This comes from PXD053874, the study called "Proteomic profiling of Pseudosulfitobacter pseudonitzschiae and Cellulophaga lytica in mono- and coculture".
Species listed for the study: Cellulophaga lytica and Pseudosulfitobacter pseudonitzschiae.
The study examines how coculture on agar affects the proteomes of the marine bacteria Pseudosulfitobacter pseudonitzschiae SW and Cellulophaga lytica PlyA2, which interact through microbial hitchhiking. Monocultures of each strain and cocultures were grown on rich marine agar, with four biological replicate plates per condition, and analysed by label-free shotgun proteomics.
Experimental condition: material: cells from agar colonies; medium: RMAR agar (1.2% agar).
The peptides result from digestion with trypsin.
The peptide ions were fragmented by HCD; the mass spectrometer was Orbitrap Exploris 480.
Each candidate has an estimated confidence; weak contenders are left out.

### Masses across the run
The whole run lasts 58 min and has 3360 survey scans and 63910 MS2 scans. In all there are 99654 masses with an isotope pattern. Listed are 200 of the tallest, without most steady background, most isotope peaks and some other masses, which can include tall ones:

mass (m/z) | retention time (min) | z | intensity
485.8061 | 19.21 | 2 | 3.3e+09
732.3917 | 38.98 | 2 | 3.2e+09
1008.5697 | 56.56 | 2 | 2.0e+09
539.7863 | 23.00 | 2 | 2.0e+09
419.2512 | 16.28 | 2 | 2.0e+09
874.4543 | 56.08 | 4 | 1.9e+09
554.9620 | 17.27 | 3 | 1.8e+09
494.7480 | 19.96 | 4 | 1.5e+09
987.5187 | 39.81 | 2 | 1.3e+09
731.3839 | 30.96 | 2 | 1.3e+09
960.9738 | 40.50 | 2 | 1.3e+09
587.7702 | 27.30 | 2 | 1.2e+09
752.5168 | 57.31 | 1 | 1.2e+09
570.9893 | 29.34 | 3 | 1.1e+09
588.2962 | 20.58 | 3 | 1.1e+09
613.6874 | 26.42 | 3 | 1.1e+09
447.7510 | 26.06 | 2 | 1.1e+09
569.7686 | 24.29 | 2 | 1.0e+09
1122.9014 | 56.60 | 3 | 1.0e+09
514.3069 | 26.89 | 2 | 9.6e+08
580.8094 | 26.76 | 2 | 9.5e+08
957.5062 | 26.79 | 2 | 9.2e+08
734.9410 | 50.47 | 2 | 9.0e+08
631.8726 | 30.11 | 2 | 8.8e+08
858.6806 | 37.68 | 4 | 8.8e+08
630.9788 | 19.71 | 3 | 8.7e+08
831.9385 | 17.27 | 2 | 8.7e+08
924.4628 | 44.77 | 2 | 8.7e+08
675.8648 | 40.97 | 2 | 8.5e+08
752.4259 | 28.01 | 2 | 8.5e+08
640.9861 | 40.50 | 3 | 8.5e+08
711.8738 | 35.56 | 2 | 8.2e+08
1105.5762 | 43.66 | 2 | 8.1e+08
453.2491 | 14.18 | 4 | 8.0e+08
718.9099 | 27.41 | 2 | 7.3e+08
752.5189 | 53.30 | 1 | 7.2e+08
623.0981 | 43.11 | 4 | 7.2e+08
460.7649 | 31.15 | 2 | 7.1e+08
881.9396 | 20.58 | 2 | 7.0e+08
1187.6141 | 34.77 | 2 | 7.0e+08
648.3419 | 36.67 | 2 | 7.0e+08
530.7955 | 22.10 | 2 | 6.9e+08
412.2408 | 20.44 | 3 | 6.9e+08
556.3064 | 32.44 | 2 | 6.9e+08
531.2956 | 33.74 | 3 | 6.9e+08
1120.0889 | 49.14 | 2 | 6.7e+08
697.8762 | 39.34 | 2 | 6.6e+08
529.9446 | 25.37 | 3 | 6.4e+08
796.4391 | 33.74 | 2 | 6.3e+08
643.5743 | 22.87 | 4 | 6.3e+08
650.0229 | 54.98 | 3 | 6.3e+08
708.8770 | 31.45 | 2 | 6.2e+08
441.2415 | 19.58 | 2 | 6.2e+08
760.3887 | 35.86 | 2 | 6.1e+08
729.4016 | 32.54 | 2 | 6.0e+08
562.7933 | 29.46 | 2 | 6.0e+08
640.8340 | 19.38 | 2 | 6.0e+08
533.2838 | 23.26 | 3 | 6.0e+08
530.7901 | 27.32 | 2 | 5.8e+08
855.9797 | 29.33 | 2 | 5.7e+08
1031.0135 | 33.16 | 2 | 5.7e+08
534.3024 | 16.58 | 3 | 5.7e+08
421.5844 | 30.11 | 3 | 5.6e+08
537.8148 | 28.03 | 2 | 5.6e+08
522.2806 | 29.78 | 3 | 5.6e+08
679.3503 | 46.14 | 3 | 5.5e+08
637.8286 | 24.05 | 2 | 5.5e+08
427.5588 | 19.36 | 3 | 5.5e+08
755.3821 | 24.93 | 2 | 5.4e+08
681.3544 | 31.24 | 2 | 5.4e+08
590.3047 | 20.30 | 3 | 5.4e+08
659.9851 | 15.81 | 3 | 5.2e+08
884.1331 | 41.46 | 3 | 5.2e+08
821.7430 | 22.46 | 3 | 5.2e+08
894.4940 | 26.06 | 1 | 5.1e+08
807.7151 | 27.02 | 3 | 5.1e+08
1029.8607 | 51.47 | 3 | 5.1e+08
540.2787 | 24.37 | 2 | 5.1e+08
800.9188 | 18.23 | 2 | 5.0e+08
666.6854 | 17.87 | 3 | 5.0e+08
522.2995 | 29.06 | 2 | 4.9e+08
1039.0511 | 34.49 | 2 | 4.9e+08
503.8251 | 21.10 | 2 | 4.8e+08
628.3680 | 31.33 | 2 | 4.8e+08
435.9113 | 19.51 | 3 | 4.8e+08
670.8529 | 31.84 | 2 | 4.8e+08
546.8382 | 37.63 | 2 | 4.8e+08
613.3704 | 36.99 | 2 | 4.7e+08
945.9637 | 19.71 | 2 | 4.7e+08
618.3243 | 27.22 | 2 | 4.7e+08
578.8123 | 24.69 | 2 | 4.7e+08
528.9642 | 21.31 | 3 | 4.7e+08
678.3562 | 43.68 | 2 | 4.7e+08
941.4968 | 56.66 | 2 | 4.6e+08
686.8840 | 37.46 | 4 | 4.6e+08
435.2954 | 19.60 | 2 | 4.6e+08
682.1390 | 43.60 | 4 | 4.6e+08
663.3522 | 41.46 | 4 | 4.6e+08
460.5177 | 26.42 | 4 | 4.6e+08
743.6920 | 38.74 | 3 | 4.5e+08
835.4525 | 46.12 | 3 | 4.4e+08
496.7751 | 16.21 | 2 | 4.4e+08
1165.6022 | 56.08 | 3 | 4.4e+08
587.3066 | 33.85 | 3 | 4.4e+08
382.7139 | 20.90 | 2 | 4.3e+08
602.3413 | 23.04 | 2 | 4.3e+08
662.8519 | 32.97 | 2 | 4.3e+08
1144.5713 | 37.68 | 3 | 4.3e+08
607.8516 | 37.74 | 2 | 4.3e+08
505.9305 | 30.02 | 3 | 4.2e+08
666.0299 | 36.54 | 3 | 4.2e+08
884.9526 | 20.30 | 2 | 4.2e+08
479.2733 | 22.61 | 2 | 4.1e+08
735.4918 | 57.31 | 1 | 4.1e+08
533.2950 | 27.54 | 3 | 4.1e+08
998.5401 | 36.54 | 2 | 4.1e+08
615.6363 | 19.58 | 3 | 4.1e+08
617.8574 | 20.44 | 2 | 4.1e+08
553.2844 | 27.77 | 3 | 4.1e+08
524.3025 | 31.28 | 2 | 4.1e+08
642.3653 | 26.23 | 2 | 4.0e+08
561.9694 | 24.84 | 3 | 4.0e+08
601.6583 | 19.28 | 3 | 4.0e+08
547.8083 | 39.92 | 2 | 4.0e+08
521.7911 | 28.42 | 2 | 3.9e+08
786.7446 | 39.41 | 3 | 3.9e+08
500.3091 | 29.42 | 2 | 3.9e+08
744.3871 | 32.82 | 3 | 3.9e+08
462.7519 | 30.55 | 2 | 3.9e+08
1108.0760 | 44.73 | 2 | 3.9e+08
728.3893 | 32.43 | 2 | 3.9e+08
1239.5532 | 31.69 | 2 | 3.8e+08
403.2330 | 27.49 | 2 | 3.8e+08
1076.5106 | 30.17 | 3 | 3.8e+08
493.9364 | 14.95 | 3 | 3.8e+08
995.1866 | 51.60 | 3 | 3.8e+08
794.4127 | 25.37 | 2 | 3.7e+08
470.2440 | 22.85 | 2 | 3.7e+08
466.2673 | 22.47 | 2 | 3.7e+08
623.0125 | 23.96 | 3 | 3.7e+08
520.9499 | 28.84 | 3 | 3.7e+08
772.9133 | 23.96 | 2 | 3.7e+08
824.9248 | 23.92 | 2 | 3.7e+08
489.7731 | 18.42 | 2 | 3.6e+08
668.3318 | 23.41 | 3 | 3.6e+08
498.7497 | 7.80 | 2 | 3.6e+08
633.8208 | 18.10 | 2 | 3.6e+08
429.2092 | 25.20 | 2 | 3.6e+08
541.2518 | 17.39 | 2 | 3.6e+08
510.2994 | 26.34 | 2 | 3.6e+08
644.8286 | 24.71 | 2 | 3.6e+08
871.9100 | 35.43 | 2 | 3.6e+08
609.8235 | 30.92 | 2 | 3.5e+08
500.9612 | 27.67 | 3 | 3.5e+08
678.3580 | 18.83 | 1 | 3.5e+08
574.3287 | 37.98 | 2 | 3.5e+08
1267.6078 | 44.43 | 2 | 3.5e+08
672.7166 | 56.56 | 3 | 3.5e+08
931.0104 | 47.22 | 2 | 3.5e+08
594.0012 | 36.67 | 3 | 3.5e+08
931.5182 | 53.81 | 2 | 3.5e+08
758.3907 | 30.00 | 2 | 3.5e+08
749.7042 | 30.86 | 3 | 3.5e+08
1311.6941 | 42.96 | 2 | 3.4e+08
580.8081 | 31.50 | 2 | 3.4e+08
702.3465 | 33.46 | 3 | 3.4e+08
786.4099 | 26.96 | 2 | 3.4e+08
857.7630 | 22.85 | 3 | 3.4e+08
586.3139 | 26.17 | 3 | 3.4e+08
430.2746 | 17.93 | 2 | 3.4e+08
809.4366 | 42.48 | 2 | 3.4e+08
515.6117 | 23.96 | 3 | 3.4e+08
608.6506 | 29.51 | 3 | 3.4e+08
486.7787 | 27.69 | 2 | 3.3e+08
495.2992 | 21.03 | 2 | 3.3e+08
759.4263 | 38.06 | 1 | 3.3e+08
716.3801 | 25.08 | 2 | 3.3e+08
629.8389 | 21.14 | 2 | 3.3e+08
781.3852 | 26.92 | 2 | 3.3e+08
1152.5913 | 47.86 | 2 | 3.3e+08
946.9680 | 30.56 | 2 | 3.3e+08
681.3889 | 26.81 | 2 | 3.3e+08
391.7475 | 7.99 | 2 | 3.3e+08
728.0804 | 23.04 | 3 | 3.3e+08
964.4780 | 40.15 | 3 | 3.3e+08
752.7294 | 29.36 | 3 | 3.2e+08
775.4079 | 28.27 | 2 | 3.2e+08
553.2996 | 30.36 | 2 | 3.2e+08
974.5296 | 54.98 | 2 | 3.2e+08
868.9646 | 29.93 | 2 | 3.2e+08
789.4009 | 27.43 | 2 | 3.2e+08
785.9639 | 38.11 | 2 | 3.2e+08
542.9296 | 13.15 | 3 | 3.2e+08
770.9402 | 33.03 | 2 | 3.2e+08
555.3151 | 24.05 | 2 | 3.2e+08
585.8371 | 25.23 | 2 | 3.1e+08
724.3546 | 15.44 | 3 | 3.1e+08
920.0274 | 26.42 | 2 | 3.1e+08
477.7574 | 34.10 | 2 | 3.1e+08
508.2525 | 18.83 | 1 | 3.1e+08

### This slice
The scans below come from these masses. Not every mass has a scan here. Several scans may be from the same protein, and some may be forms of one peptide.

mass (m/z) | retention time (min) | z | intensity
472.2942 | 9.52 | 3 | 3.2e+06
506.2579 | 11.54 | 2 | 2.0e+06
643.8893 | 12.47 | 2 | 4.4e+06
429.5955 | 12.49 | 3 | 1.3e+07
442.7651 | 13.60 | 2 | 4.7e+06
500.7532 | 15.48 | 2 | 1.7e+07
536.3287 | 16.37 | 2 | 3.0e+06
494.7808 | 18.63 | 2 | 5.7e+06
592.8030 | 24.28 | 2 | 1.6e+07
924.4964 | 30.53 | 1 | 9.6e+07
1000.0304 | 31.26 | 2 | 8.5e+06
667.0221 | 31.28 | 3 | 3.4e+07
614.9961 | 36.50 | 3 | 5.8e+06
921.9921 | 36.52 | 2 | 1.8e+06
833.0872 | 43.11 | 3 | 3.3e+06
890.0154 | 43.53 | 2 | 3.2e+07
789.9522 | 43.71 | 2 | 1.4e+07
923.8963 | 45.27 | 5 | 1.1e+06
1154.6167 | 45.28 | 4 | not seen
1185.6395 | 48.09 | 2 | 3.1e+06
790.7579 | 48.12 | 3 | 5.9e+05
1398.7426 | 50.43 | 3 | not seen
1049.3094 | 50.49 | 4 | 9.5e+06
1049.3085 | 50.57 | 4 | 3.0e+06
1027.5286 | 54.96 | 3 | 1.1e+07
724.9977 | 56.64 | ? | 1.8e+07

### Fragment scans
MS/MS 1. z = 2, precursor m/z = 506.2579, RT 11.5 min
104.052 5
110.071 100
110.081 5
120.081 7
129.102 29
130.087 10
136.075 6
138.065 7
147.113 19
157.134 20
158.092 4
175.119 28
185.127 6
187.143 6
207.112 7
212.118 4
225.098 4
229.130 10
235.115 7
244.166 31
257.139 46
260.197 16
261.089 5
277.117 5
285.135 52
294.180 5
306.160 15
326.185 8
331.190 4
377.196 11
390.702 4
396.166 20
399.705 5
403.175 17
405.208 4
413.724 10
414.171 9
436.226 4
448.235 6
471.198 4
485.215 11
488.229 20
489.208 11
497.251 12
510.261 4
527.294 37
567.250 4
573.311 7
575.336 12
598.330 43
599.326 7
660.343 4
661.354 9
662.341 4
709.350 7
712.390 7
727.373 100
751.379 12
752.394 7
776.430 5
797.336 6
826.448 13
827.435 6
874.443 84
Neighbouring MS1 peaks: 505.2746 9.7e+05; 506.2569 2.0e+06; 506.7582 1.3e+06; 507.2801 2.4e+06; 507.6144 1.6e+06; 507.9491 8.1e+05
Peaks accounted for:
175.119	y1 +R
527.294	y5
598.330	y6 +A
727.373	y7 +E
874.443	y8 +F
285.135	b2 +HF
485.215	b4 +EA
158.092	y1-NH3
229.130	y2-NH3
326.185	y3-NH3
207.112	y4-NH3^2+
396.166	b3-H2O
257.139	a2
497.251	precursor-H2O^2+
277.117	FE internal
110.071	imm. H
120.081	imm. F
Interpretation: HFEAPSPAR (0.99)

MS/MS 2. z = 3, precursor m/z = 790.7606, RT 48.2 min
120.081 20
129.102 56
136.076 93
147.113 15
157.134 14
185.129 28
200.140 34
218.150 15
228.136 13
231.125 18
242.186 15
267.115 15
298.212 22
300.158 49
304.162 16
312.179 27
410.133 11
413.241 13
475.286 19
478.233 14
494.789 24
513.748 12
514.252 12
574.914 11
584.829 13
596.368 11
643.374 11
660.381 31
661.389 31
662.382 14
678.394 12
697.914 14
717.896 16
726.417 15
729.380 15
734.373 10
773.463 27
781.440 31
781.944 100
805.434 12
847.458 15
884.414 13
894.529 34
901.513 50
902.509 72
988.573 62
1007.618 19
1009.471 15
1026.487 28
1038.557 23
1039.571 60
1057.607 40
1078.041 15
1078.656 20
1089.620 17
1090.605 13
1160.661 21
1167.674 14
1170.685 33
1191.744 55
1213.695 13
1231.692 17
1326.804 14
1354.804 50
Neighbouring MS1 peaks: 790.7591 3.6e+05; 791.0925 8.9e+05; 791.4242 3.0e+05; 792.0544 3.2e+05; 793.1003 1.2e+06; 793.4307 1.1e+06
Peaks accounted for:
147.113	y1 +K
988.573	y8
494.789	y8^2+
1089.620	y9 +T
1160.661	y10 +A
1231.692	y11 +A
228.136	b2 +NL
884.414	b8
1026.487	b10 +AA
129.102	y1-H2O
242.186	y2-H2O
1213.695	y11-H2O
200.140	a2
120.081	imm. F
Interpretation: NLQDGQIDAAIAATPLEIEFIK (0.90)

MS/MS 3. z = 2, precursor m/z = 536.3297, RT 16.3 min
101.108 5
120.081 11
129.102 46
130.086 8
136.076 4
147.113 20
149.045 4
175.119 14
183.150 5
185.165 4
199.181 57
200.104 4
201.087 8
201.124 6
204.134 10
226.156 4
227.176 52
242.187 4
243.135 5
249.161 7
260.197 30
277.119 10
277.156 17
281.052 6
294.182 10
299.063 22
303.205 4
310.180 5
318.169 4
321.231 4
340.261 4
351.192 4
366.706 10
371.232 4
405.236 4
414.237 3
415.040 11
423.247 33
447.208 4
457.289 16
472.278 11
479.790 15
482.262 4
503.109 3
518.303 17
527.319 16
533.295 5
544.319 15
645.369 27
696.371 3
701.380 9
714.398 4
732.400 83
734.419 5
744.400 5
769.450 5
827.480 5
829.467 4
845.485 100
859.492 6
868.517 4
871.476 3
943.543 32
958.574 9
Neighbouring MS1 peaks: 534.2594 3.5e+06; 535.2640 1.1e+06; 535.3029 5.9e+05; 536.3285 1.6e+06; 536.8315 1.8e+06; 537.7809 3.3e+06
Peaks accounted for:
147.113	y1 +K
204.134	y2 +G
303.205	y3 +V
533.295	y5 +TE
943.543	y9
472.278	y9^2+
226.156	b2 +KP
769.450	b7
868.517	b8 +V
129.102	y1-H2O
130.086	y1-NH3
414.237	y4-H2O
829.467	y8-NH3
321.231	b3-H2O
101.108	a1
527.319	precursor-H2O^2+
Interpretation: KPISITEVGK (0.90)

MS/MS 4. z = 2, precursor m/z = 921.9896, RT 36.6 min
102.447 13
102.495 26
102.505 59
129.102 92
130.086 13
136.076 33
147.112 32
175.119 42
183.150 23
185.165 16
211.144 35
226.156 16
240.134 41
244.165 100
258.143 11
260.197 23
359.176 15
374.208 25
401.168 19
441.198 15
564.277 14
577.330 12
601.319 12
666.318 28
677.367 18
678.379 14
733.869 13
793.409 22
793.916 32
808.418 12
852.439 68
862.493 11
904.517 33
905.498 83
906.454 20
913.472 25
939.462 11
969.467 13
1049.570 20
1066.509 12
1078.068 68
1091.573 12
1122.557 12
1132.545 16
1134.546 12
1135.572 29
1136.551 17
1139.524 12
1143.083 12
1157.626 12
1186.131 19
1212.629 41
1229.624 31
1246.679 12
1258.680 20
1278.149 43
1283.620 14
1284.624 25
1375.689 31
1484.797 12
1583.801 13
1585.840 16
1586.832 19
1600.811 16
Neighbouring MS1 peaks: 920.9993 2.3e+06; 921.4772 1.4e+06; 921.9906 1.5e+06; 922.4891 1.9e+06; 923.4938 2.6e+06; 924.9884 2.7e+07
Peaks accounted for:
147.112	y1 +K
244.165	y2 +P
577.330	y5 +GYI
1049.570	y9
1212.629	y10 +Y
1375.689	y11 +Y
1585.840	y13 +PL
793.409	y13^2+
258.143	b2 +EK
129.102	y1-H2O
130.086	y1-NH3
226.156	y2-H2O
240.134	b2-H2O
913.472	precursor-NH3^2+
374.208	PLY internal
564.277	PFVGY internal
677.367	PFVGYI internal
136.076	imm. Y
793.916	y13^2+ isotope
1586.832	y13 isotope
Interpretation: EKPLYYEPFVGYIPK (0.99)

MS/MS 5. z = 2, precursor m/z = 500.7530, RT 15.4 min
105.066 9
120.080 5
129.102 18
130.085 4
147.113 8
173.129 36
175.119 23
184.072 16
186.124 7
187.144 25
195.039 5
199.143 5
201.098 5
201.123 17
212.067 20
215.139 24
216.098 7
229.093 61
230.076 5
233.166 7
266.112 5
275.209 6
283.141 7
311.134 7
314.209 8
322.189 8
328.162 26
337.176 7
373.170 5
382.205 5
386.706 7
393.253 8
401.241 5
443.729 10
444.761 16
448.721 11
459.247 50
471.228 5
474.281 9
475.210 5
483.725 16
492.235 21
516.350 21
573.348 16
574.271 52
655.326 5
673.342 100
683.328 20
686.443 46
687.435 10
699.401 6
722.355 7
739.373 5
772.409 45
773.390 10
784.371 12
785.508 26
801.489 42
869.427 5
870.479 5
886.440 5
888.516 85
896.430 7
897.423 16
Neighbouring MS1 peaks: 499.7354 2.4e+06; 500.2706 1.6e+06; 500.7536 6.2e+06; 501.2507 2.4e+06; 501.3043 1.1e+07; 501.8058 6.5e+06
Peaks accounted for:
175.119	y1 +R
322.189	y2 +F
459.247	y3 +H
574.271	y4 +D
673.342	y5 +V
337.176	y5^2+
772.409	y6 +V
386.706	y6^2+
443.729	y7^2+ +N
229.093	b2 +NN
328.162	b3 +V
655.326	y5-H2O
869.427	y7-NH3
212.067	b2-NH3
311.134	b3-NH3
201.098	a2
492.235	precursor-NH3^2+
199.143	VV internal
120.080	imm. F
Interpretation: NNVVDHFR (0.99)

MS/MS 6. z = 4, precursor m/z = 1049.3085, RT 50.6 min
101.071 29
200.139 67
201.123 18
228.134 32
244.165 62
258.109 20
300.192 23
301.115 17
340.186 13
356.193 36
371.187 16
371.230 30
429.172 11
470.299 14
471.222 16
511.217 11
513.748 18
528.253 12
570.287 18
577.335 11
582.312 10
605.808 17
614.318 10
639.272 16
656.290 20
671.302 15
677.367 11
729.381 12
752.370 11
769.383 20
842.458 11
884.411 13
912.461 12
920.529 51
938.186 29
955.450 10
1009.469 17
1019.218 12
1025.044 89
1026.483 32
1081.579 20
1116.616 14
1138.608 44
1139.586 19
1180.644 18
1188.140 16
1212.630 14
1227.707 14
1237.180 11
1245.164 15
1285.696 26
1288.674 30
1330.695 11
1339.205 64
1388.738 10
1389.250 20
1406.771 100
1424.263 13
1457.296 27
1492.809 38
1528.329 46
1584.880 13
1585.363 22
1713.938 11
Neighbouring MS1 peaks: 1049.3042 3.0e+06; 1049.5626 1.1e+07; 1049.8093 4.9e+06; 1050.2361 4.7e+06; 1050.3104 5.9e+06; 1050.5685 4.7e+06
Compared with scan 2, this peptide measures about 1823.94 Da heavier. Shared peaks include that scan's b2, b8 and b10. Moved by the same mass, divided by the ion's charge: that scan's y8^2+ to 1406.771 (y23^2+ here).
Peaks accounted for:
244.165	y2 +PK
577.335	y5 +GYI
920.529	y8 +PFV
1212.630	y10 +YE
1713.938	y14
1180.644	y19^2+
1237.180	y20^2+ +I
1406.771	y23^2+ +PLE
938.186	y23^3+
1457.296	y24^2+ +T
1492.809	y25^2+ +A
1528.329	y26^2+ +A
1019.218	y26^3+
1584.880	y27^2+ +I
228.134	b2 +NL
356.193	b3 +Q
471.222	b4 +D
656.290	b6 +GQ
769.383	b7 +I
884.411	b8 +D
955.450	b9 +A
1026.483	b10 +A
1139.586	b11 +I
511.217	b5-NH3
639.272	b6-NH3
752.370	b7-NH3
1009.469	b10-NH3
200.139	a2
258.109	DAA internal
301.115	QDG internal
340.186	PLE internal
371.230	IKE internal
429.172	QDGQ internal
582.312	PLEIE internal
677.367	PFVGYI internal
729.381	PLEIEF internal
101.071	imm. Q
Interpretation: NLQDGQIDAAIAATPLEIEFIKEKPLYYEPFVGYIPK (0.99)

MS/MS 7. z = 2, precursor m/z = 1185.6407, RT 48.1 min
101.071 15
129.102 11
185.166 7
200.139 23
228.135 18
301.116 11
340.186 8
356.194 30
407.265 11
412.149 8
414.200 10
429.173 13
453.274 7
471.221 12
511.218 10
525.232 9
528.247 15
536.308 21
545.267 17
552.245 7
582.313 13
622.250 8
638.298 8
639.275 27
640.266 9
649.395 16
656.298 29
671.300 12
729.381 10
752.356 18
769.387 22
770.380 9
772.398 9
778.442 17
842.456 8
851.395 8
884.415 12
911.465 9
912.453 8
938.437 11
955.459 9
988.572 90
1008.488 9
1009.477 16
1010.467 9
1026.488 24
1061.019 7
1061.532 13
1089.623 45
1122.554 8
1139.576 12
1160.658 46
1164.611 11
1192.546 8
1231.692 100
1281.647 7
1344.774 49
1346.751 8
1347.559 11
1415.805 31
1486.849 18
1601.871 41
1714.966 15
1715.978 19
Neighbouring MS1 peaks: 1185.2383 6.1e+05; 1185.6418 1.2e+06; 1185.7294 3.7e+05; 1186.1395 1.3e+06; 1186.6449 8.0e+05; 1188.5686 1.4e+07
Same neutral mass as scan 2, at another charge and at about the same time. Recurring here: scan 2's b2, b8, b10, y8, y9, y10 and y11.
Peaks accounted for:
407.265	y3 +FIK
536.308	y4 +E
649.395	y5 +I
778.442	y6 +E
988.572	y8 +PL
1089.623	y9 +T
1160.658	y10 +A
1231.692	y11 +A
1344.774	y12 +I
1415.805	y13 +A
1486.849	y14 +A
1601.871	y15 +D
1714.966	y16 +I
228.135	b2 +NL
356.194	b3 +Q
471.221	b4 +D
528.247	b5 +G
656.298	b6 +Q
769.387	b7 +I
884.415	b8 +D
955.459	b9 +A
1026.488	b10 +A
1139.576	b11 +I
1281.647	b13 +AA
129.102	y1-H2O
511.218	b5-NH3
638.298	b6-H2O
639.275	b6-NH3
752.356	b7-NH3
938.437	b9-NH3
1008.488	b10-H2O
1009.477	b10-NH3
1122.554	b11-NH3
200.139	a2
301.116	QDG internal
340.186	PLE internal
414.200	LQDG internal
429.173	QDGQ internal
453.274	PLEI internal
582.313	PLEIE internal
729.381	PLEIEF internal
101.071	imm. Q
1715.978	y16 isotope
Interpretation: NLQDGQIDAAIAATPLEIEFIK (0.90)

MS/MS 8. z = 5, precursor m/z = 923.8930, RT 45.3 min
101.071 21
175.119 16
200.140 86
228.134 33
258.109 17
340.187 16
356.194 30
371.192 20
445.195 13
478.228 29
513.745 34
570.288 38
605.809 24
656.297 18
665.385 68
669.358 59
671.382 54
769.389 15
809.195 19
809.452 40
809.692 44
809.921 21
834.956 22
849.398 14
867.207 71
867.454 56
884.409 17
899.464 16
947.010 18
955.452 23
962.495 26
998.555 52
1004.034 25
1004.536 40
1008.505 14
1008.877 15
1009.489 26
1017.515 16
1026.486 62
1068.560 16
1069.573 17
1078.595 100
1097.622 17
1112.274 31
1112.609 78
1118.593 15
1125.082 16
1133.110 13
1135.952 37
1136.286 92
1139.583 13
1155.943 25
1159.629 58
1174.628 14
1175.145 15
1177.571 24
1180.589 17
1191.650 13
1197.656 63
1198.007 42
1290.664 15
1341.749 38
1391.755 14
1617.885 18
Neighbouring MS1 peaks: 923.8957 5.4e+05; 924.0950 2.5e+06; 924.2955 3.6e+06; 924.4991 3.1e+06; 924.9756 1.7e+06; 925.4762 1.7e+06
Compared with scan 6, the neutral mass is about 421.22 Da heavier. Recurring here: that scan's b2, b3, b6, b7, b8, b9, b10 and b11. Shifted by that mass, divided by the ion's charge: that scan's y2 to 665.385 (y5 here), y5 to 998.555 (y8 here), y8 to 1341.749 (y11 here), y23^3+ to 1078.595 (y26^3+ here), y26^3+ to 1159.629 (y29^3+ here).
Peaks accounted for:
175.119	y1 +R
665.385	y5
998.555	y8 +GYI
1097.622	y9 +V
1341.749	y11 +PF
671.382	y11^2+
1004.034	y16^2+
1078.595	y26^3+
1112.274	y27^3+ +T
1135.952	y28^3+ +A
1159.629	y29^3+ +A
228.134	b2 +NL
356.194	b3 +Q
656.297	b6 +DGQ
769.389	b7 +I
884.409	b8 +D
955.452	b9 +A
1026.486	b10 +A
1139.583	b11 +I
200.140	a2
258.109	DAA internal
340.187	PLE internal
371.192	IDAA internal
101.071	imm. Q
1004.536	y16^2+ isotope
1112.609	y27^3+ isotope
1136.286	y28^3+ isotope
Interpretation: NLQDGQIDAAIAATPLEIEFIKEKPLYYEPFVGYIPKQHR (0.90)

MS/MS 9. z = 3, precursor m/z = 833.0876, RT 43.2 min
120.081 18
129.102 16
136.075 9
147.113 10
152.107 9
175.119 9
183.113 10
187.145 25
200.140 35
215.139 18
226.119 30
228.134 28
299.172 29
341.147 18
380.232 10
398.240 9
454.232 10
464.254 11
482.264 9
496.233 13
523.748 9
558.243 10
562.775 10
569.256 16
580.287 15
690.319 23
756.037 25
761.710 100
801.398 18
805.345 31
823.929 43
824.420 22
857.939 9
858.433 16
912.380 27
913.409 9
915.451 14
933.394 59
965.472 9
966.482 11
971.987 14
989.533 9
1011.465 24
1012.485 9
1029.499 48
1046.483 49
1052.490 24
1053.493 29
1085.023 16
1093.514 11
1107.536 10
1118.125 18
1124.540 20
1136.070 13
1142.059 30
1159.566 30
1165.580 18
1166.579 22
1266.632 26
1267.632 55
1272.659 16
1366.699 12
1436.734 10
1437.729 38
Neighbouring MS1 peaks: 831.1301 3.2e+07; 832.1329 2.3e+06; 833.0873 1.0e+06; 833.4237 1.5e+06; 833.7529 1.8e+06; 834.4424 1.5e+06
Peaks accounted for:
175.119	y1 +R
496.233	y3 +C[+71.0371]F
690.319	y5 +GH
805.345	y6 +D
933.394	y7 +Q
1046.483	y8 +L
523.748	y8^2+
1159.566	y9 +L
580.287	y9^2+
1272.659	y10 +L
801.398	y13^2+ +DDV
857.939	y14^2+ +I
915.451	y15^2+ +D
971.987	y16^2+ +L
1029.499	y17^2+ +D
1093.514	y18^2+ +Q
1142.059	y19^2+ +P
761.710	y19^3+
215.139	b2 +LT
1085.023	y18-NH3^2+
187.145	a2
341.147	PQD internal
454.232	PQDL internal
569.256	PQDLD internal
120.081	imm. F
Interpretation: LTPQDLDIDDVLLLQDGHC[+71.0371]FR (0.90)

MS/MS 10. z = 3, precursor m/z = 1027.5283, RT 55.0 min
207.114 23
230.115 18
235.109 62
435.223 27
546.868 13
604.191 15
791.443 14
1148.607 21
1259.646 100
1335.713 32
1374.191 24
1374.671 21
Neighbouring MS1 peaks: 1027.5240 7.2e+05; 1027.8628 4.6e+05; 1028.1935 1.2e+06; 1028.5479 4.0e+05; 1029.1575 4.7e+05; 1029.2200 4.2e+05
Peaks accounted for:
791.443	y6
1148.607	y9 +ELD
1259.646	y21^2+
1374.191	y23^2+ +TQ
235.109	b2 +SF
435.223	b4 +VT
1374.671	y11-H2O
207.114	a2
230.115	TQ internal
Interpretation: SFVTQPTLSMQVQKLEDELDIQIFDR (0.60)

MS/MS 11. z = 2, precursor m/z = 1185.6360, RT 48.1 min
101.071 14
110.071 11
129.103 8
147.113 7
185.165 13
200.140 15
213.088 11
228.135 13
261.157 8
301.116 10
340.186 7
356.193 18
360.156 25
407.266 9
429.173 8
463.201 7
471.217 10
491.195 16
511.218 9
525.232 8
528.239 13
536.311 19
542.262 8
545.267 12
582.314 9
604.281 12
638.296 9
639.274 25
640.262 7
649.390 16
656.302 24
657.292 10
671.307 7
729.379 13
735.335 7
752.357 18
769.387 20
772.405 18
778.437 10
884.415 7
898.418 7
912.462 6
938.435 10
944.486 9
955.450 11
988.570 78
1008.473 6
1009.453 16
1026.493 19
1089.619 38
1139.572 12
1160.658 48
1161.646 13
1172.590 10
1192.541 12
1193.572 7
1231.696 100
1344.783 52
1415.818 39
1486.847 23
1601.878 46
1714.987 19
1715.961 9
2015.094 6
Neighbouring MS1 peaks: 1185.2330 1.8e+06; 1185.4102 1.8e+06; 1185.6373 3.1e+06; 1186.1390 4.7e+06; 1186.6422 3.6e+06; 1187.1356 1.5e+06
The same neutral mass as scan 2, at another charge and at about the same time. Recurring here: scan 2's b2, b8, b10, y1, y8, y9, y10 and y11.
Peaks accounted for:
147.113	y1 +K
407.266	y3 +FI
536.311	y4 +E
649.390	y5 +I
778.437	y6 +E
988.570	y8 +PL
1089.619	y9 +T
1160.658	y10 +A
1231.696	y11 +A
1344.783	y12 +I
1415.818	y13 +A
1486.847	y14 +A
1601.878	y15 +D
1714.987	y16 +I
2015.094	y19 +DGQ
228.135	b2 +NL
356.193	b3 +Q
471.217	b4 +D
528.239	b5 +G
656.302	b6 +Q
769.387	b7 +I
884.415	b8 +D
955.450	b9 +A
1026.493	b10 +A
1139.572	b11 +I
129.103	y1-H2O
511.218	b5-NH3
638.296	b6-H2O
639.274	b6-NH3
752.357	b7-NH3
938.435	b9-NH3
1008.473	b10-H2O
1009.453	b10-NH3
1193.572	b12-NH3
200.140	a2
301.116	QDG internal
340.186	PLE internal
429.173	QDGQ internal
582.314	PLEIE internal
729.379	PLEIEF internal
101.071	imm. Q
Interpretation: NLQDGQIDAAIAATPLEIEFIK (0.99)

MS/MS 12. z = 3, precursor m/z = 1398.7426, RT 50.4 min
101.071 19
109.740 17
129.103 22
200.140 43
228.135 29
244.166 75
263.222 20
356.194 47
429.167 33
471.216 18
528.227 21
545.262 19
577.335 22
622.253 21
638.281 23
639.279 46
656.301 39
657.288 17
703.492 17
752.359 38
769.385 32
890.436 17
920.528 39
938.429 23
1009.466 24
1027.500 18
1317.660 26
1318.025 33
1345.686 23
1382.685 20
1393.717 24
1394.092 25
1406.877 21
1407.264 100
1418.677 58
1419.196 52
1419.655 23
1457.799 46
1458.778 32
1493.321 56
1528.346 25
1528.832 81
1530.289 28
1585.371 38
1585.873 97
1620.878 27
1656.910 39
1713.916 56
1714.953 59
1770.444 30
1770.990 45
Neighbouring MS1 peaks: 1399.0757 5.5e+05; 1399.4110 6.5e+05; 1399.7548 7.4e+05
Same neutral mass as scan 6, at another charge and at about the same time. The peaks in common include that scan's b4, b6, b7, y2, y5, y8, y14 and y26^2+.
Peaks accounted for:
244.166	y2 +PK
577.335	y5 +GYI
920.528	y8 +PFV
1713.916	y14
1528.346	y26^2+
228.135	b2 +NL
356.194	b3 +Q
471.216	b4 +D
656.301	b6 +GQ
769.385	b7 +I
1382.685	b14
129.103	y1-H2O
639.279	b6-NH3
752.359	b7-NH3
938.429	b9-NH3
1009.466	b10-NH3
200.140	a2
101.071	imm. Q
Interpretation: NLQDGQIDAAIAATPLEIEFIKEKPLYYEPFVGYIPK (0.90)

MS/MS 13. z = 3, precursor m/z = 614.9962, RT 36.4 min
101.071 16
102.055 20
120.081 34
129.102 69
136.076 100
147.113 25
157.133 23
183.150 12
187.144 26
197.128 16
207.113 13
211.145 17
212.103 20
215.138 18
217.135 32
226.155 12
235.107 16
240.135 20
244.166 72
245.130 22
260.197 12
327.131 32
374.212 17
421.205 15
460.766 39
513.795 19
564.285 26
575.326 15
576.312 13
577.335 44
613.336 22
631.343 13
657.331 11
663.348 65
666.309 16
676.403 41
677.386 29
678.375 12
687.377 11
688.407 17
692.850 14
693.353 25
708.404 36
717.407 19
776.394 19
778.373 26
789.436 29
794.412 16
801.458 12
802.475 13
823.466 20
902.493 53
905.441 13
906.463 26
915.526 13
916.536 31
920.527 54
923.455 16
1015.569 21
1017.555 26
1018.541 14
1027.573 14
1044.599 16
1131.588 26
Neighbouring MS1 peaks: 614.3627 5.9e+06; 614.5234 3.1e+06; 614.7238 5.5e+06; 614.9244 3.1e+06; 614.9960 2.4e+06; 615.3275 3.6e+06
Same neutral mass as scan 4, in a different charge state and at about the same time. Recurring here: that scan's y1, y2 and y5.
Peaks accounted for:
147.113	y1 +K
244.166	y2 +P
577.335	y5 +GYI
676.403	y6 +V
823.466	y7 +F
920.527	y8 +P
460.766	y8^2+
631.343	b5
794.412	b6 +Y
923.455	b7 +E
129.102	y1-H2O
226.155	y2-H2O
240.135	b2-H2O
613.336	b5-H2O
776.394	b6-H2O
905.441	b7-H2O
102.055	a1
564.285	PFVGY internal
666.309	PLYYE internal
120.081	imm. F
136.076	imm. Y
Interpretation: EKPLYYEPFVGYIPK (0.99)

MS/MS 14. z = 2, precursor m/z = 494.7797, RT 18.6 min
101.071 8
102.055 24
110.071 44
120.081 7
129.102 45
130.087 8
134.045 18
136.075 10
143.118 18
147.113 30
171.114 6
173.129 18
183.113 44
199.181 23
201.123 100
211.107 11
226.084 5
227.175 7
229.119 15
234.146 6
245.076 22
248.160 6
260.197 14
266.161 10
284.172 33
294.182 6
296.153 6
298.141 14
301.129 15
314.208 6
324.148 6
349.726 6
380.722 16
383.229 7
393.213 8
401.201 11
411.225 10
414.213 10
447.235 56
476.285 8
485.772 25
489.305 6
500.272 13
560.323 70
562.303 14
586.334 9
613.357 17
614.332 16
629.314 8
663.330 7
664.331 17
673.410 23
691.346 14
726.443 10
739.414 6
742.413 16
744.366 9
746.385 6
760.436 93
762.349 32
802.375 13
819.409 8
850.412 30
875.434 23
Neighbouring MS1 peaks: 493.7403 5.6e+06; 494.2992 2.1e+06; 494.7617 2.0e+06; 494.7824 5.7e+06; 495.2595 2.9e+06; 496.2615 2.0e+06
Peaks accounted for:
147.113	y1 +K
284.172	y2 +H
447.235	y3 +Y
560.323	y4 +I
673.410	y5 +L
760.436	y6 +S
380.722	y6^2+
229.119	b2 +EV
129.102	y1-H2O
130.087	y1-NH3
266.161	y2-H2O
211.107	b2-H2O
298.141	b3-H2O
411.225	b4-H2O
102.055	a1
201.123	a2
485.772	precursor-H2O^2+
199.181	LI-CO internal
227.175	LI internal
301.129	YH internal
314.208	SLI internal
414.213	IYH internal
110.071	imm. H
136.075	imm. Y
Interpretation: EVSLIYHK (0.99)

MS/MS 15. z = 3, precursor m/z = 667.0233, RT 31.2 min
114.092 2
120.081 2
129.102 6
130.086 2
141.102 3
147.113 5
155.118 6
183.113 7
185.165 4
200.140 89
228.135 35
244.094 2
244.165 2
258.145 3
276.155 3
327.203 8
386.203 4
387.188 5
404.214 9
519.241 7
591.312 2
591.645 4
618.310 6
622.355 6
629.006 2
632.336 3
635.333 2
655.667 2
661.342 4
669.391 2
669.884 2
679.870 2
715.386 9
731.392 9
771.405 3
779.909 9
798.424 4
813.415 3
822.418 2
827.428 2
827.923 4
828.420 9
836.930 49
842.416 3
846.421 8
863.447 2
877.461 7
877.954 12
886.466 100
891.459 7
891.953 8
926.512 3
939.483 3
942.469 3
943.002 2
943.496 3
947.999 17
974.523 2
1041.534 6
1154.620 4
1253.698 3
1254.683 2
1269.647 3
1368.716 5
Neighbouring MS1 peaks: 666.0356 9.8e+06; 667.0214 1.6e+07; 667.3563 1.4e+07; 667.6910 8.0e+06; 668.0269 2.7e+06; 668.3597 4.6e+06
Peaks accounted for:
147.113	y1 +K
276.155	y2 +E
404.214	y3 +Q
519.241	y4 +D
618.310	y5 +V
731.392	y6 +I
846.421	y7 +D
974.523	y8 +K
622.355	y10^2+ +RI
679.870	y11^2+ +D
715.386	y12^2+ +A
779.909	y13^2+ +E
836.930	y14^2+ +N
886.466	y15^2+ +V
591.312	y15^3+
943.002	y16^2+ +I
629.006	y16^3+
228.135	b2 +NI
327.203	b3 +V
798.424	b14^2+
129.102	y1-H2O
130.086	y1-NH3
258.145	y2-H2O
386.203	y3-H2O
387.188	y3-NH3
827.923	y14-H2O^2+
877.461	y15-H2O^2+
877.954	y15-NH3^2+
200.140	a2
661.342	precursor-NH3^3+
244.094	NE internal
591.645	y15^3+ isotope
943.496	y16^2+ isotope
Interpretation: NIVNEADRIKDIVDQEK (0.99)

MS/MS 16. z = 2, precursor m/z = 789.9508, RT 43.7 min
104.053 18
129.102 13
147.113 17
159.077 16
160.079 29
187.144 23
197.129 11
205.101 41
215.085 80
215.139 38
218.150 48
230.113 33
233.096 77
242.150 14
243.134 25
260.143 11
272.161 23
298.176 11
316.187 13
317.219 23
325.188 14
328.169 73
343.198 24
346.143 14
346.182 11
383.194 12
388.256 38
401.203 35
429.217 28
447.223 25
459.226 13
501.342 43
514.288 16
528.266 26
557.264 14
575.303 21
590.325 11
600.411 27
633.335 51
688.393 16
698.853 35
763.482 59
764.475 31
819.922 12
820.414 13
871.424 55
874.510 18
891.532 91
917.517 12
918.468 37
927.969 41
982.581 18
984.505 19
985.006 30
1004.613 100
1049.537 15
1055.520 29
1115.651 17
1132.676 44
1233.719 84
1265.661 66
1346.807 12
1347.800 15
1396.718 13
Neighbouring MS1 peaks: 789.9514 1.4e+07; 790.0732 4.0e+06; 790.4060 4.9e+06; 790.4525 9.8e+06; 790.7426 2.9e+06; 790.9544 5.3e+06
Peaks accounted for:
147.113	y1 +K
218.150	y2 +A
317.219	y3 +V
388.256	y4 +A
501.342	y5 +L
600.411	y6 +V
763.482	y7 +Y
891.532	y8 +Q
1004.613	y9 +L
1132.676	y10 +Q
1233.719	y11 +T
1346.807	y12 +I
233.096	b2 +MT
346.182	b3 +I
447.223	b4 +T
129.102	y1-H2O
874.510	y8-NH3
1115.651	y10-NH3
215.085	b2-H2O
328.169	b3-H2O
429.217	b4-H2O
205.101	a2
187.144	TI-CO internal
197.129	TI-H2O internal
215.139	TI internal
230.113	TQ internal
242.150	QL internal
298.176	TIT-H2O internal
316.187	TIT internal
325.188	ITQ-H2O internal
343.198	ITQ internal
104.053	imm. M
1347.800	y12 isotope
Interpretation: MTITQLQYVLAVAK (0.99)

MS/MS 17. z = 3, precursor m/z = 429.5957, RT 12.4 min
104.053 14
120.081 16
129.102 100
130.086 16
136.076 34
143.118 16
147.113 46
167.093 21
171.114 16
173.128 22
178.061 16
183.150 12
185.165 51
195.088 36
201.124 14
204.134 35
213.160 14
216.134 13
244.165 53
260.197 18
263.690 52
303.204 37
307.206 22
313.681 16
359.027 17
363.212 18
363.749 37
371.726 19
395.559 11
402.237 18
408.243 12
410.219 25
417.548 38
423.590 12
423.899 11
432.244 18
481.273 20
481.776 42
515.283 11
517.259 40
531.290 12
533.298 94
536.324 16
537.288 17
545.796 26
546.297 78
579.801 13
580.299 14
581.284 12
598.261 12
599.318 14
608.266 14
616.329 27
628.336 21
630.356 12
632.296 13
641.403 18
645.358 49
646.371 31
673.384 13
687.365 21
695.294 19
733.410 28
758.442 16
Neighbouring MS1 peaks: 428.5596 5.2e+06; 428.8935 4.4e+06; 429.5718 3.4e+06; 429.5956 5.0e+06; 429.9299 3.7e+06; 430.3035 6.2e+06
Against scan 3, this peptide measures about 215.12 Da heavier. The peaks in common include scan 3's y1, y2, y3 and y5.
Peaks accounted for:
147.113	y1 +K
204.134	y2 +G
303.204	y3 +V
432.244	y4 +E
533.298	y5 +T
646.371	y6 +I
733.410	y7 +S
536.324	y10^2+ +KPI
216.134	b2 +SK
641.403	b6
129.102	y1-H2O
130.086	y1-NH3
515.283	y5-H2O
423.590	precursor-H2O^3+
Interpretation: SKKPISITEVGK (0.99)

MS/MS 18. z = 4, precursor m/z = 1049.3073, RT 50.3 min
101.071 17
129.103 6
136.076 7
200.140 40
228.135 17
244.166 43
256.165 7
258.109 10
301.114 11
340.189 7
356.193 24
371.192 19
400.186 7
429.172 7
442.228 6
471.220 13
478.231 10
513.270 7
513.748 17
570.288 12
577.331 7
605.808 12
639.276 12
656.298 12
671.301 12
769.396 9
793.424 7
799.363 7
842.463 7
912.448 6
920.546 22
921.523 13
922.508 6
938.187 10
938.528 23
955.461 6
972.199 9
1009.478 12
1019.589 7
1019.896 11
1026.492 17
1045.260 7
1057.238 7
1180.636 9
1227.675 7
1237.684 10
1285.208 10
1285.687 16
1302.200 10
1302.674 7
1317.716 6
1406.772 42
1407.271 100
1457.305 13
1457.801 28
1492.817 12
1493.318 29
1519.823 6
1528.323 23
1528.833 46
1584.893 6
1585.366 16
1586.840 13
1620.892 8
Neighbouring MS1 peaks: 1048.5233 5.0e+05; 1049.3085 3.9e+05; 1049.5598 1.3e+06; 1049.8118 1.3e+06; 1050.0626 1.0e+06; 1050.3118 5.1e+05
Same precursor as scan 6 and at about the same time. Shared peaks include scan 6's y8, y19^2+, y23^2+, y23^3+, y24^2+, y25^2+, y26^2+ and y27^2+.
Peaks accounted for:
244.166	y2 +PK
577.331	y5 +GYI
920.546	y8 +PFV
793.424	y13^2+
1180.636	y19^2+
1406.772	y23^2+
938.187	y23^3+
1457.305	y24^2+ +T
1492.817	y25^2+ +A
1528.323	y26^2+ +A
1584.893	y27^2+ +I
228.135	b2 +NL
356.193	b3 +Q
471.220	b4 +D
656.298	b6 +GQ
769.396	b7 +I
955.461	b9 +DA
1026.492	b10 +A
1317.716	b35^3+
129.103	y1-H2O
1519.823	y26-NH3^2+
639.276	b6-NH3
1009.478	b10-NH3
200.140	a2
256.165	AAI internal
258.109	DAA internal
301.114	QDG internal
340.189	PLE internal
371.192	IDAA internal
429.172	QDGQ internal
101.071	imm. Q
136.076	imm. Y
938.528	y23^3+ isotope
1407.271	y23^2+ isotope
1457.801	y24^2+ isotope
1493.318	y25^2+ isotope
1528.833	y26^2+ isotope
Interpretation: NLQDGQIDAAIAATPLEIEFIKEKPLYYEPFVGYIPK (0.90)

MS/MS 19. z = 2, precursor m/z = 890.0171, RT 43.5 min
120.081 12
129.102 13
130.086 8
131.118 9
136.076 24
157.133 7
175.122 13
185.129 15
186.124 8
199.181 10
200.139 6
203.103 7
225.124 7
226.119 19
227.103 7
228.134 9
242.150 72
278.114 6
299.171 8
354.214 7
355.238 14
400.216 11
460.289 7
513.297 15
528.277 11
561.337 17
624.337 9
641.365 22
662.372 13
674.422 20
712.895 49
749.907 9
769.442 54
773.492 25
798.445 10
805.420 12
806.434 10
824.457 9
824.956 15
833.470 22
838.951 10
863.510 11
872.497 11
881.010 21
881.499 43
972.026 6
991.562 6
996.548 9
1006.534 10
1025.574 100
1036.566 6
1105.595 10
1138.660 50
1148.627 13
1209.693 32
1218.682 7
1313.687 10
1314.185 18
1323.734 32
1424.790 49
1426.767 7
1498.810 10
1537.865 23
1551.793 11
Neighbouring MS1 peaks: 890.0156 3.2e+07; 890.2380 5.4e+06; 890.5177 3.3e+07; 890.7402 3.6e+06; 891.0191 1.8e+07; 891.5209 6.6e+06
Peaks accounted for:
175.122	y1 +R
460.289	y4 +SVV
561.337	y5 +T
674.422	y6 +I
773.492	y7 +V
1025.574	y9 +HD
513.297	y9^2+
1138.660	y10 +L
1209.693	y11 +A
1323.734	y12 +N
662.372	y12^2+
1424.790	y13 +T
712.895	y13^2+
1537.865	y14 +I
769.442	y14^2+
833.470	y15^2+ +Q
242.150	b2 +IQ
355.238	b3 +I
641.365	b6 +TNA
1006.534	b9 +LHD
1105.595	b10 +V
1218.682	b11 +I
824.457	y15-H2O^2+
824.956	y15-NH3^2+
225.124	b2-NH3
624.337	b6-NH3
881.010	precursor-H2O^2+
881.499	precursor-NH3^2+
157.133	AL-CO internal
185.129	AL internal
299.171	NAL internal
Interpretation: IQITNALHDVITSVVR (0.90)

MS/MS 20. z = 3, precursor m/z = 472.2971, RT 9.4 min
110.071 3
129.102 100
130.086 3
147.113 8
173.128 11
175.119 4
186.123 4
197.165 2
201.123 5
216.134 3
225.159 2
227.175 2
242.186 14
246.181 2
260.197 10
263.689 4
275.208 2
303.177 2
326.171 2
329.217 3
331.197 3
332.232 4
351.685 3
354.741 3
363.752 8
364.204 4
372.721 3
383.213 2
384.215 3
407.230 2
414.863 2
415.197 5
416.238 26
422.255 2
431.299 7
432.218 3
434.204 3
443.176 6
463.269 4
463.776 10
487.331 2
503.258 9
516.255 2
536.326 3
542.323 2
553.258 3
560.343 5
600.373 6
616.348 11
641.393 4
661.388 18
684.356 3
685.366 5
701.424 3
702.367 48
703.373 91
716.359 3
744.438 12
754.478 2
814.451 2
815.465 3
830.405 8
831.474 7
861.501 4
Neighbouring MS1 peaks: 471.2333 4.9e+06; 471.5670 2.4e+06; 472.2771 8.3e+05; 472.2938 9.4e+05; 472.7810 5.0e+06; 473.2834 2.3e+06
Against scan 17, the neutral mass is about 128.10 Da heavier. The peaks in common include scan 17's b2, b6 and y1. Moved by the same mass: scan 17's y2 to 332.232 (y3 here), y3 to 431.299 (y4 here), y4 to 560.343 (y5 here), y5 to 661.388 (y6 here), y7 to 861.501 (y8 here).
Peaks accounted for:
147.113	y1 +K
275.208	y2 +K
332.232	y3 +G
431.299	y4 +V
560.343	y5 +E
661.388	y6 +T
331.197	y6^2+
861.501	y8 +SI
536.326	y10^2+ +PI
600.373	y11^2+ +K
216.134	b2 +SK
641.393	b6
754.478	b7 +I
542.323	b10^2+ +TEV
129.102	y1-H2O
130.086	y1-NH3
422.255	y8-H2O^2+
Interpretation: SKKPISITEVGKK (0.90)

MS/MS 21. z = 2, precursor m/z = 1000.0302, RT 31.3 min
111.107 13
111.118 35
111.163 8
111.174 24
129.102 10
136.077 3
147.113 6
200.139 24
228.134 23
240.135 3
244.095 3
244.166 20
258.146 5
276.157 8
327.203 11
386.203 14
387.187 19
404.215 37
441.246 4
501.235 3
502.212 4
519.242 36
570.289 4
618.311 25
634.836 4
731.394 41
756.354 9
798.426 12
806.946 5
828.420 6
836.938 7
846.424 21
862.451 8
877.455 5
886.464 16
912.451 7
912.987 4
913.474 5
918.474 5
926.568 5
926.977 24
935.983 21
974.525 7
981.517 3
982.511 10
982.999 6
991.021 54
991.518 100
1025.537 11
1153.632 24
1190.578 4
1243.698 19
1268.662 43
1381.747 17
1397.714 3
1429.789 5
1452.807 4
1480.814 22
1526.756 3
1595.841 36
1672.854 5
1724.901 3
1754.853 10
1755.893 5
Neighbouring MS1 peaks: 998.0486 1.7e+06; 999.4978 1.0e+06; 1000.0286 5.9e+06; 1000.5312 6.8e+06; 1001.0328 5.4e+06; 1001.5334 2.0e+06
Same neutral mass as scan 15, in a different charge state and at about the same time. Shared peaks include that scan's y3, y4, y5, y6, y7, y8, y14^2+ and y15^2+.
Peaks accounted for:
147.113	y1 +K
276.157	y2 +E
404.215	y3 +Q
519.242	y4 +D
618.311	y5 +V
731.394	y6 +I
846.424	y7 +D
974.525	y8 +K
1243.698	y10 +RI
1672.854	y14
836.938	y14^2+
886.464	y15^2+ +V
228.134	b2 +NI
327.203	b3 +V
441.246	b4 +N
570.289	b5 +E
756.354	b7 +AD
912.451	b8 +R
1025.537	b9 +I
1153.632	b10 +K
1268.662	b11 +D
634.836	b11^2+
1381.747	b12 +I
1480.814	b13 +V
1595.841	b14 +D
798.426	b14^2+
862.451	b15^2+ +Q
926.977	b16^2+ +E
129.102	y1-H2O
258.146	y2-H2O
386.203	y3-H2O
387.187	y3-NH3
501.235	y4-H2O
502.212	y4-NH3
877.455	y15-H2O^2+
200.139	a2
991.021	precursor-H2O^2+
991.518	precursor-NH3^2+
244.095	NE internal
Interpretation: NIVNEADRIKDIVDQEK (0.99)

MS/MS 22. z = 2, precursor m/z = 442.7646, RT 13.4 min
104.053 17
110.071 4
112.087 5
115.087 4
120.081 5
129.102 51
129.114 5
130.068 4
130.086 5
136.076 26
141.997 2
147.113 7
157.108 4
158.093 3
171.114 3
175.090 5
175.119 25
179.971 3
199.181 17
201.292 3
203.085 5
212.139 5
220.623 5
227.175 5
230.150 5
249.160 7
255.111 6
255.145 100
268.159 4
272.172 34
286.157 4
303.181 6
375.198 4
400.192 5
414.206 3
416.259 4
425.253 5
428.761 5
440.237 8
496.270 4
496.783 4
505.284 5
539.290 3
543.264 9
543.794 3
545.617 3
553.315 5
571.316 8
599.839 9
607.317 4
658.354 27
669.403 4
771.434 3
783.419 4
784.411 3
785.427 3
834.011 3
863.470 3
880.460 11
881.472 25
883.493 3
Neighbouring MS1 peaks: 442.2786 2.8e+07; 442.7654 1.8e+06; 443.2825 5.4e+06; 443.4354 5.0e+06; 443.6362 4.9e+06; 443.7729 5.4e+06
Peaks accounted for:
147.113	y1 +K
375.198	y3 +NN
571.316	y5 +PV
658.354	y6 +S
771.434	y7 +I
227.175	b2 +II
129.102	y1-H2O
130.086	y1-NH3
199.181	a2
Interpretation: IISPVNNK (0.85)

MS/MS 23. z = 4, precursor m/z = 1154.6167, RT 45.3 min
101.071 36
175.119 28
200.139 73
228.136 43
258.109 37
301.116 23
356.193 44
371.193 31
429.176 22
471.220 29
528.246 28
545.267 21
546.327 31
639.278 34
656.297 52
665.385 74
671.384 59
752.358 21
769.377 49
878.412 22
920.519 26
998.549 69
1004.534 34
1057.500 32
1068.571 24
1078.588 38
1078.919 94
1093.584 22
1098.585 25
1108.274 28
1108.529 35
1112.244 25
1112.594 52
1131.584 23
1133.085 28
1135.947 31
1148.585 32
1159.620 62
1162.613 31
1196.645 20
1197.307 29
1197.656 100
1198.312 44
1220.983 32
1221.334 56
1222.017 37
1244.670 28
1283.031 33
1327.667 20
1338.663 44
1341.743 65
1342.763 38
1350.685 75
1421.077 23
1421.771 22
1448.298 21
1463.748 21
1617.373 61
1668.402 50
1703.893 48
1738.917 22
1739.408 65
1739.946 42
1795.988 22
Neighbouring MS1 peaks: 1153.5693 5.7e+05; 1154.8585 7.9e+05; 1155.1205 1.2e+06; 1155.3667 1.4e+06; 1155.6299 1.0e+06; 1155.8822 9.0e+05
The same neutral mass as scan 8, in a different charge state and at about the same time. The peaks in common include that scan's y1, y5, y8, y11, y11^2+, y26^3+, y28^3+ and y29^3+.
Peaks accounted for:
175.119	y1 +R
665.385	y5
998.549	y8 +GYI
1244.670	y10 +FV
1341.743	y11 +P
671.384	y11^2+
1196.645	y19^2+
1617.373	y26^2+
1078.588	y26^3+
1135.947	y28^3+ +AT
1738.917	y29^2+ +A
1159.620	y29^3+
1197.307	y30^3+ +I
1220.983	y31^3+ +A
1283.031	y33^3+ +DA
228.136	b2 +NL
356.193	b3 +Q
471.220	b4 +D
528.246	b5 +G
656.297	b6 +Q
769.377	b7 +I
639.278	b6-NH3
752.358	b7-NH3
1703.893	b17-H2O
200.139	a2
258.109	DAA internal
301.116	QDG internal
371.193	IDAA internal
429.176	QDGQ internal
101.071	imm. Q
1078.919	y26^3+ isotope
1739.408	y29^2+ isotope
Interpretation: NLQDGQIDAAIAATPLEIEFIKEKPLYYEPFVGYIPKQHR (0.90)

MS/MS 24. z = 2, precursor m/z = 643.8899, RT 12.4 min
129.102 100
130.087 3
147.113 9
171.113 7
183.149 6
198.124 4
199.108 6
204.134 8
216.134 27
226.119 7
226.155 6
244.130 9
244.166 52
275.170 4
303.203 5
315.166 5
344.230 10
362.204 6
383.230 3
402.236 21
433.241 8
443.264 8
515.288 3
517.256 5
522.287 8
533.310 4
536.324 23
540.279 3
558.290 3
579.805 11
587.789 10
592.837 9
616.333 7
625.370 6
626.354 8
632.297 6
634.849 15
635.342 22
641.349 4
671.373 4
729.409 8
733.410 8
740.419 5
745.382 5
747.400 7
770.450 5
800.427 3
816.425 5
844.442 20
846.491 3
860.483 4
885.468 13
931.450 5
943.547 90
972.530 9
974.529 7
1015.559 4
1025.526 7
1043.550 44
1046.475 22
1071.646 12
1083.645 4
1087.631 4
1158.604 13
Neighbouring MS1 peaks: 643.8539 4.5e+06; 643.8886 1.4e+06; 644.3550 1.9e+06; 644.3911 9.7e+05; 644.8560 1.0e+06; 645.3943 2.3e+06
Same neutral mass as scan 17, in a different charge state and at about the same time. The peaks in common include that scan's b2, y1, y2, y3, y7 and y10^2+.
Peaks accounted for:
147.113	y1 +K
204.134	y2 +G
303.203	y3 +V
733.410	y7
846.491	y8 +I
943.547	y9 +P
1071.646	y10 +K
536.324	y10^2+
216.134	b2 +SK
344.230	b3 +K
1083.645	b10
129.102	y1-H2O
130.087	y1-NH3
515.288	y5-H2O
198.124	b2-H2O
199.108	b2-NH3
641.349	PISITE internal
Interpretation: SKKPISITEVGK (0.99)
Probable second peptide in the scan: IKDDAIVENDR (2+, m/z 644.33): y5 632.297, y6 745.382, y7 816.425, y8 931.450, y9 1046.475

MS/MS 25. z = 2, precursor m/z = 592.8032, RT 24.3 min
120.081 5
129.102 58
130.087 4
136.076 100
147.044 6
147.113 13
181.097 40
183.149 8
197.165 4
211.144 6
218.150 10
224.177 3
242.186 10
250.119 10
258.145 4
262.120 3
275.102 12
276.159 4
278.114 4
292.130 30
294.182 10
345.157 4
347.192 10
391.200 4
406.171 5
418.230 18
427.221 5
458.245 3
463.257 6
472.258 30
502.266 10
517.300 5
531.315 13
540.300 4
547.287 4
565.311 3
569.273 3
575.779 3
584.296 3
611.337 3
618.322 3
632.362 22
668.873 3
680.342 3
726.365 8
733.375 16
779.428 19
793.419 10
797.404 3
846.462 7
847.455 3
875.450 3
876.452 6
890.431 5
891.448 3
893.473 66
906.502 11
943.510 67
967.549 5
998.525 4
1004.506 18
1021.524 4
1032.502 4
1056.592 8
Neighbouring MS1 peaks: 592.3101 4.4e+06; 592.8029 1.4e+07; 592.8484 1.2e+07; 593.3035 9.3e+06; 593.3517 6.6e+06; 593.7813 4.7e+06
Peaks accounted for:
147.113	y1 +K
276.159	y2 +E
347.192	y3 +A
418.230	y4 +A
531.315	y5 +L
632.362	y6 +T
779.428	y7 +F
893.473	y8 +N
1021.524	y9 +Q
292.130	b2 +YQ
406.171	b3 +N
129.102	y1-H2O
130.087	y1-NH3
258.145	y2-H2O
876.452	y8-NH3
1004.506	y9-NH3
502.266	y9-H2O^2+
275.102	b2-NH3
262.120	NF internal
120.081	imm. F
136.076	imm. Y
Interpretation: YQNFTLAAEK (0.99)

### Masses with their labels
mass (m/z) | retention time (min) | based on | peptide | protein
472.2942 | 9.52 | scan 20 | SKKPISITEVGKK | Transcriptional regulator, LysR family (F0RI44)
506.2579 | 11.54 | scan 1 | HFEAPSPAR | Transcriptional regulator, LysR family (F0RI44)
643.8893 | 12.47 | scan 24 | SKKPISITEVGK | Transcriptional regulator, LysR family (F0RI44)
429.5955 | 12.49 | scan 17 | SKKPISITEVGK | Transcriptional regulator, LysR family (F0RI44)
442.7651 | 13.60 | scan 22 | IISPVNNK | Transcriptional regulator, LysR family (F0RI44)
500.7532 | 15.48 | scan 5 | NNVVDHFR | Transcriptional regulator, LysR family (F0RI44)
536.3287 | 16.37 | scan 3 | KPISITEVGK | Transcriptional regulator, LysR family (F0RI44)
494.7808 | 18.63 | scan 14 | EVSLIYHK | Transcriptional regulator, LysR family (F0RI44)
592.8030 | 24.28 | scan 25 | YQNFTLAAEK | Transcriptional regulator, LysR family (F0RI44)
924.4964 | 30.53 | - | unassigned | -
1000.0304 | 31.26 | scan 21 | NIVNEADRIKDIVDQEK | Transcriptional regulator, LysR family (F0RI44)
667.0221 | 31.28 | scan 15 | NIVNEADRIKDIVDQEK | Transcriptional regulator, LysR family (F0RI44)
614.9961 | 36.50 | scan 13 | EKPLYYEPFVGYIPK | Transcriptional regulator, LysR family (F0RI44)
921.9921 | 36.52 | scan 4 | EKPLYYEPFVGYIPK | Transcriptional regulator, LysR family (F0RI44)
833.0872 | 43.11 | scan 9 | LTPQDLDIDDVLLLQDGHC[+71.0371]FR | Transcriptional regulator, LysR family (F0RI44)
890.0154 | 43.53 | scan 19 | IQITNALHDVITSVVR | Transcriptional regulator, LysR family (F0RI44)
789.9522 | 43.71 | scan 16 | MTITQLQYVLAVAK | Transcriptional regulator, LysR family (F0RI44)
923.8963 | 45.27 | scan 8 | NLQDGQIDAAIAATPLEIEFIKEKPLYYEPFVGYIPKQHR | Transcriptional regulator, LysR family (F0RI44)
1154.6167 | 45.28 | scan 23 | NLQDGQIDAAIAATPLEIEFIKEKPLYYEPFVGYIPKQHR | Transcriptional regulator, LysR family (F0RI44)
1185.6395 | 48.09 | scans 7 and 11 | NLQDGQIDAAIAATPLEIEFIK | Transcriptional regulator, LysR family (F0RI44)
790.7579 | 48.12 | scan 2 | NLQDGQIDAAIAATPLEIEFIK | Transcriptional regulator, LysR family (F0RI44)
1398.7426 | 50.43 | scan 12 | NLQDGQIDAAIAATPLEIEFIKEKPLYYEPFVGYIPK | Transcriptional regulator, LysR family (F0RI44)
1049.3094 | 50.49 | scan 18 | NLQDGQIDAAIAATPLEIEFIKEKPLYYEPFVGYIPK | Transcriptional regulator, LysR family (F0RI44)
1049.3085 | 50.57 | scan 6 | NLQDGQIDAAIAATPLEIEFIKEKPLYYEPFVGYIPK | Transcriptional regulator, LysR family (F0RI44)
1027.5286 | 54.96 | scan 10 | SFVTQPTLSMQVQKLEDELDIQIFDR (uncertain) | Transcriptional regulator, LysR family (F0RI44), if the peptide is right
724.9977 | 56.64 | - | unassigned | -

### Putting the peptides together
- Scans 1, 2, 3, 4, 5, 6, 7, 8, 9, 11, 12, 13, 14, 15, 16, 17, 18, 19, 20, 21, 22, 23, 24 and 25: 16 peptides of Transcriptional regulator, LysR family (Celly_2508, F0RI44). These scans cover residues 1-24, 51-63, 70-86, 135-174, 181-201, 213-220, 260-276, 281-296 and 306-313 of its 313 residues. Scan 10 may belong here too.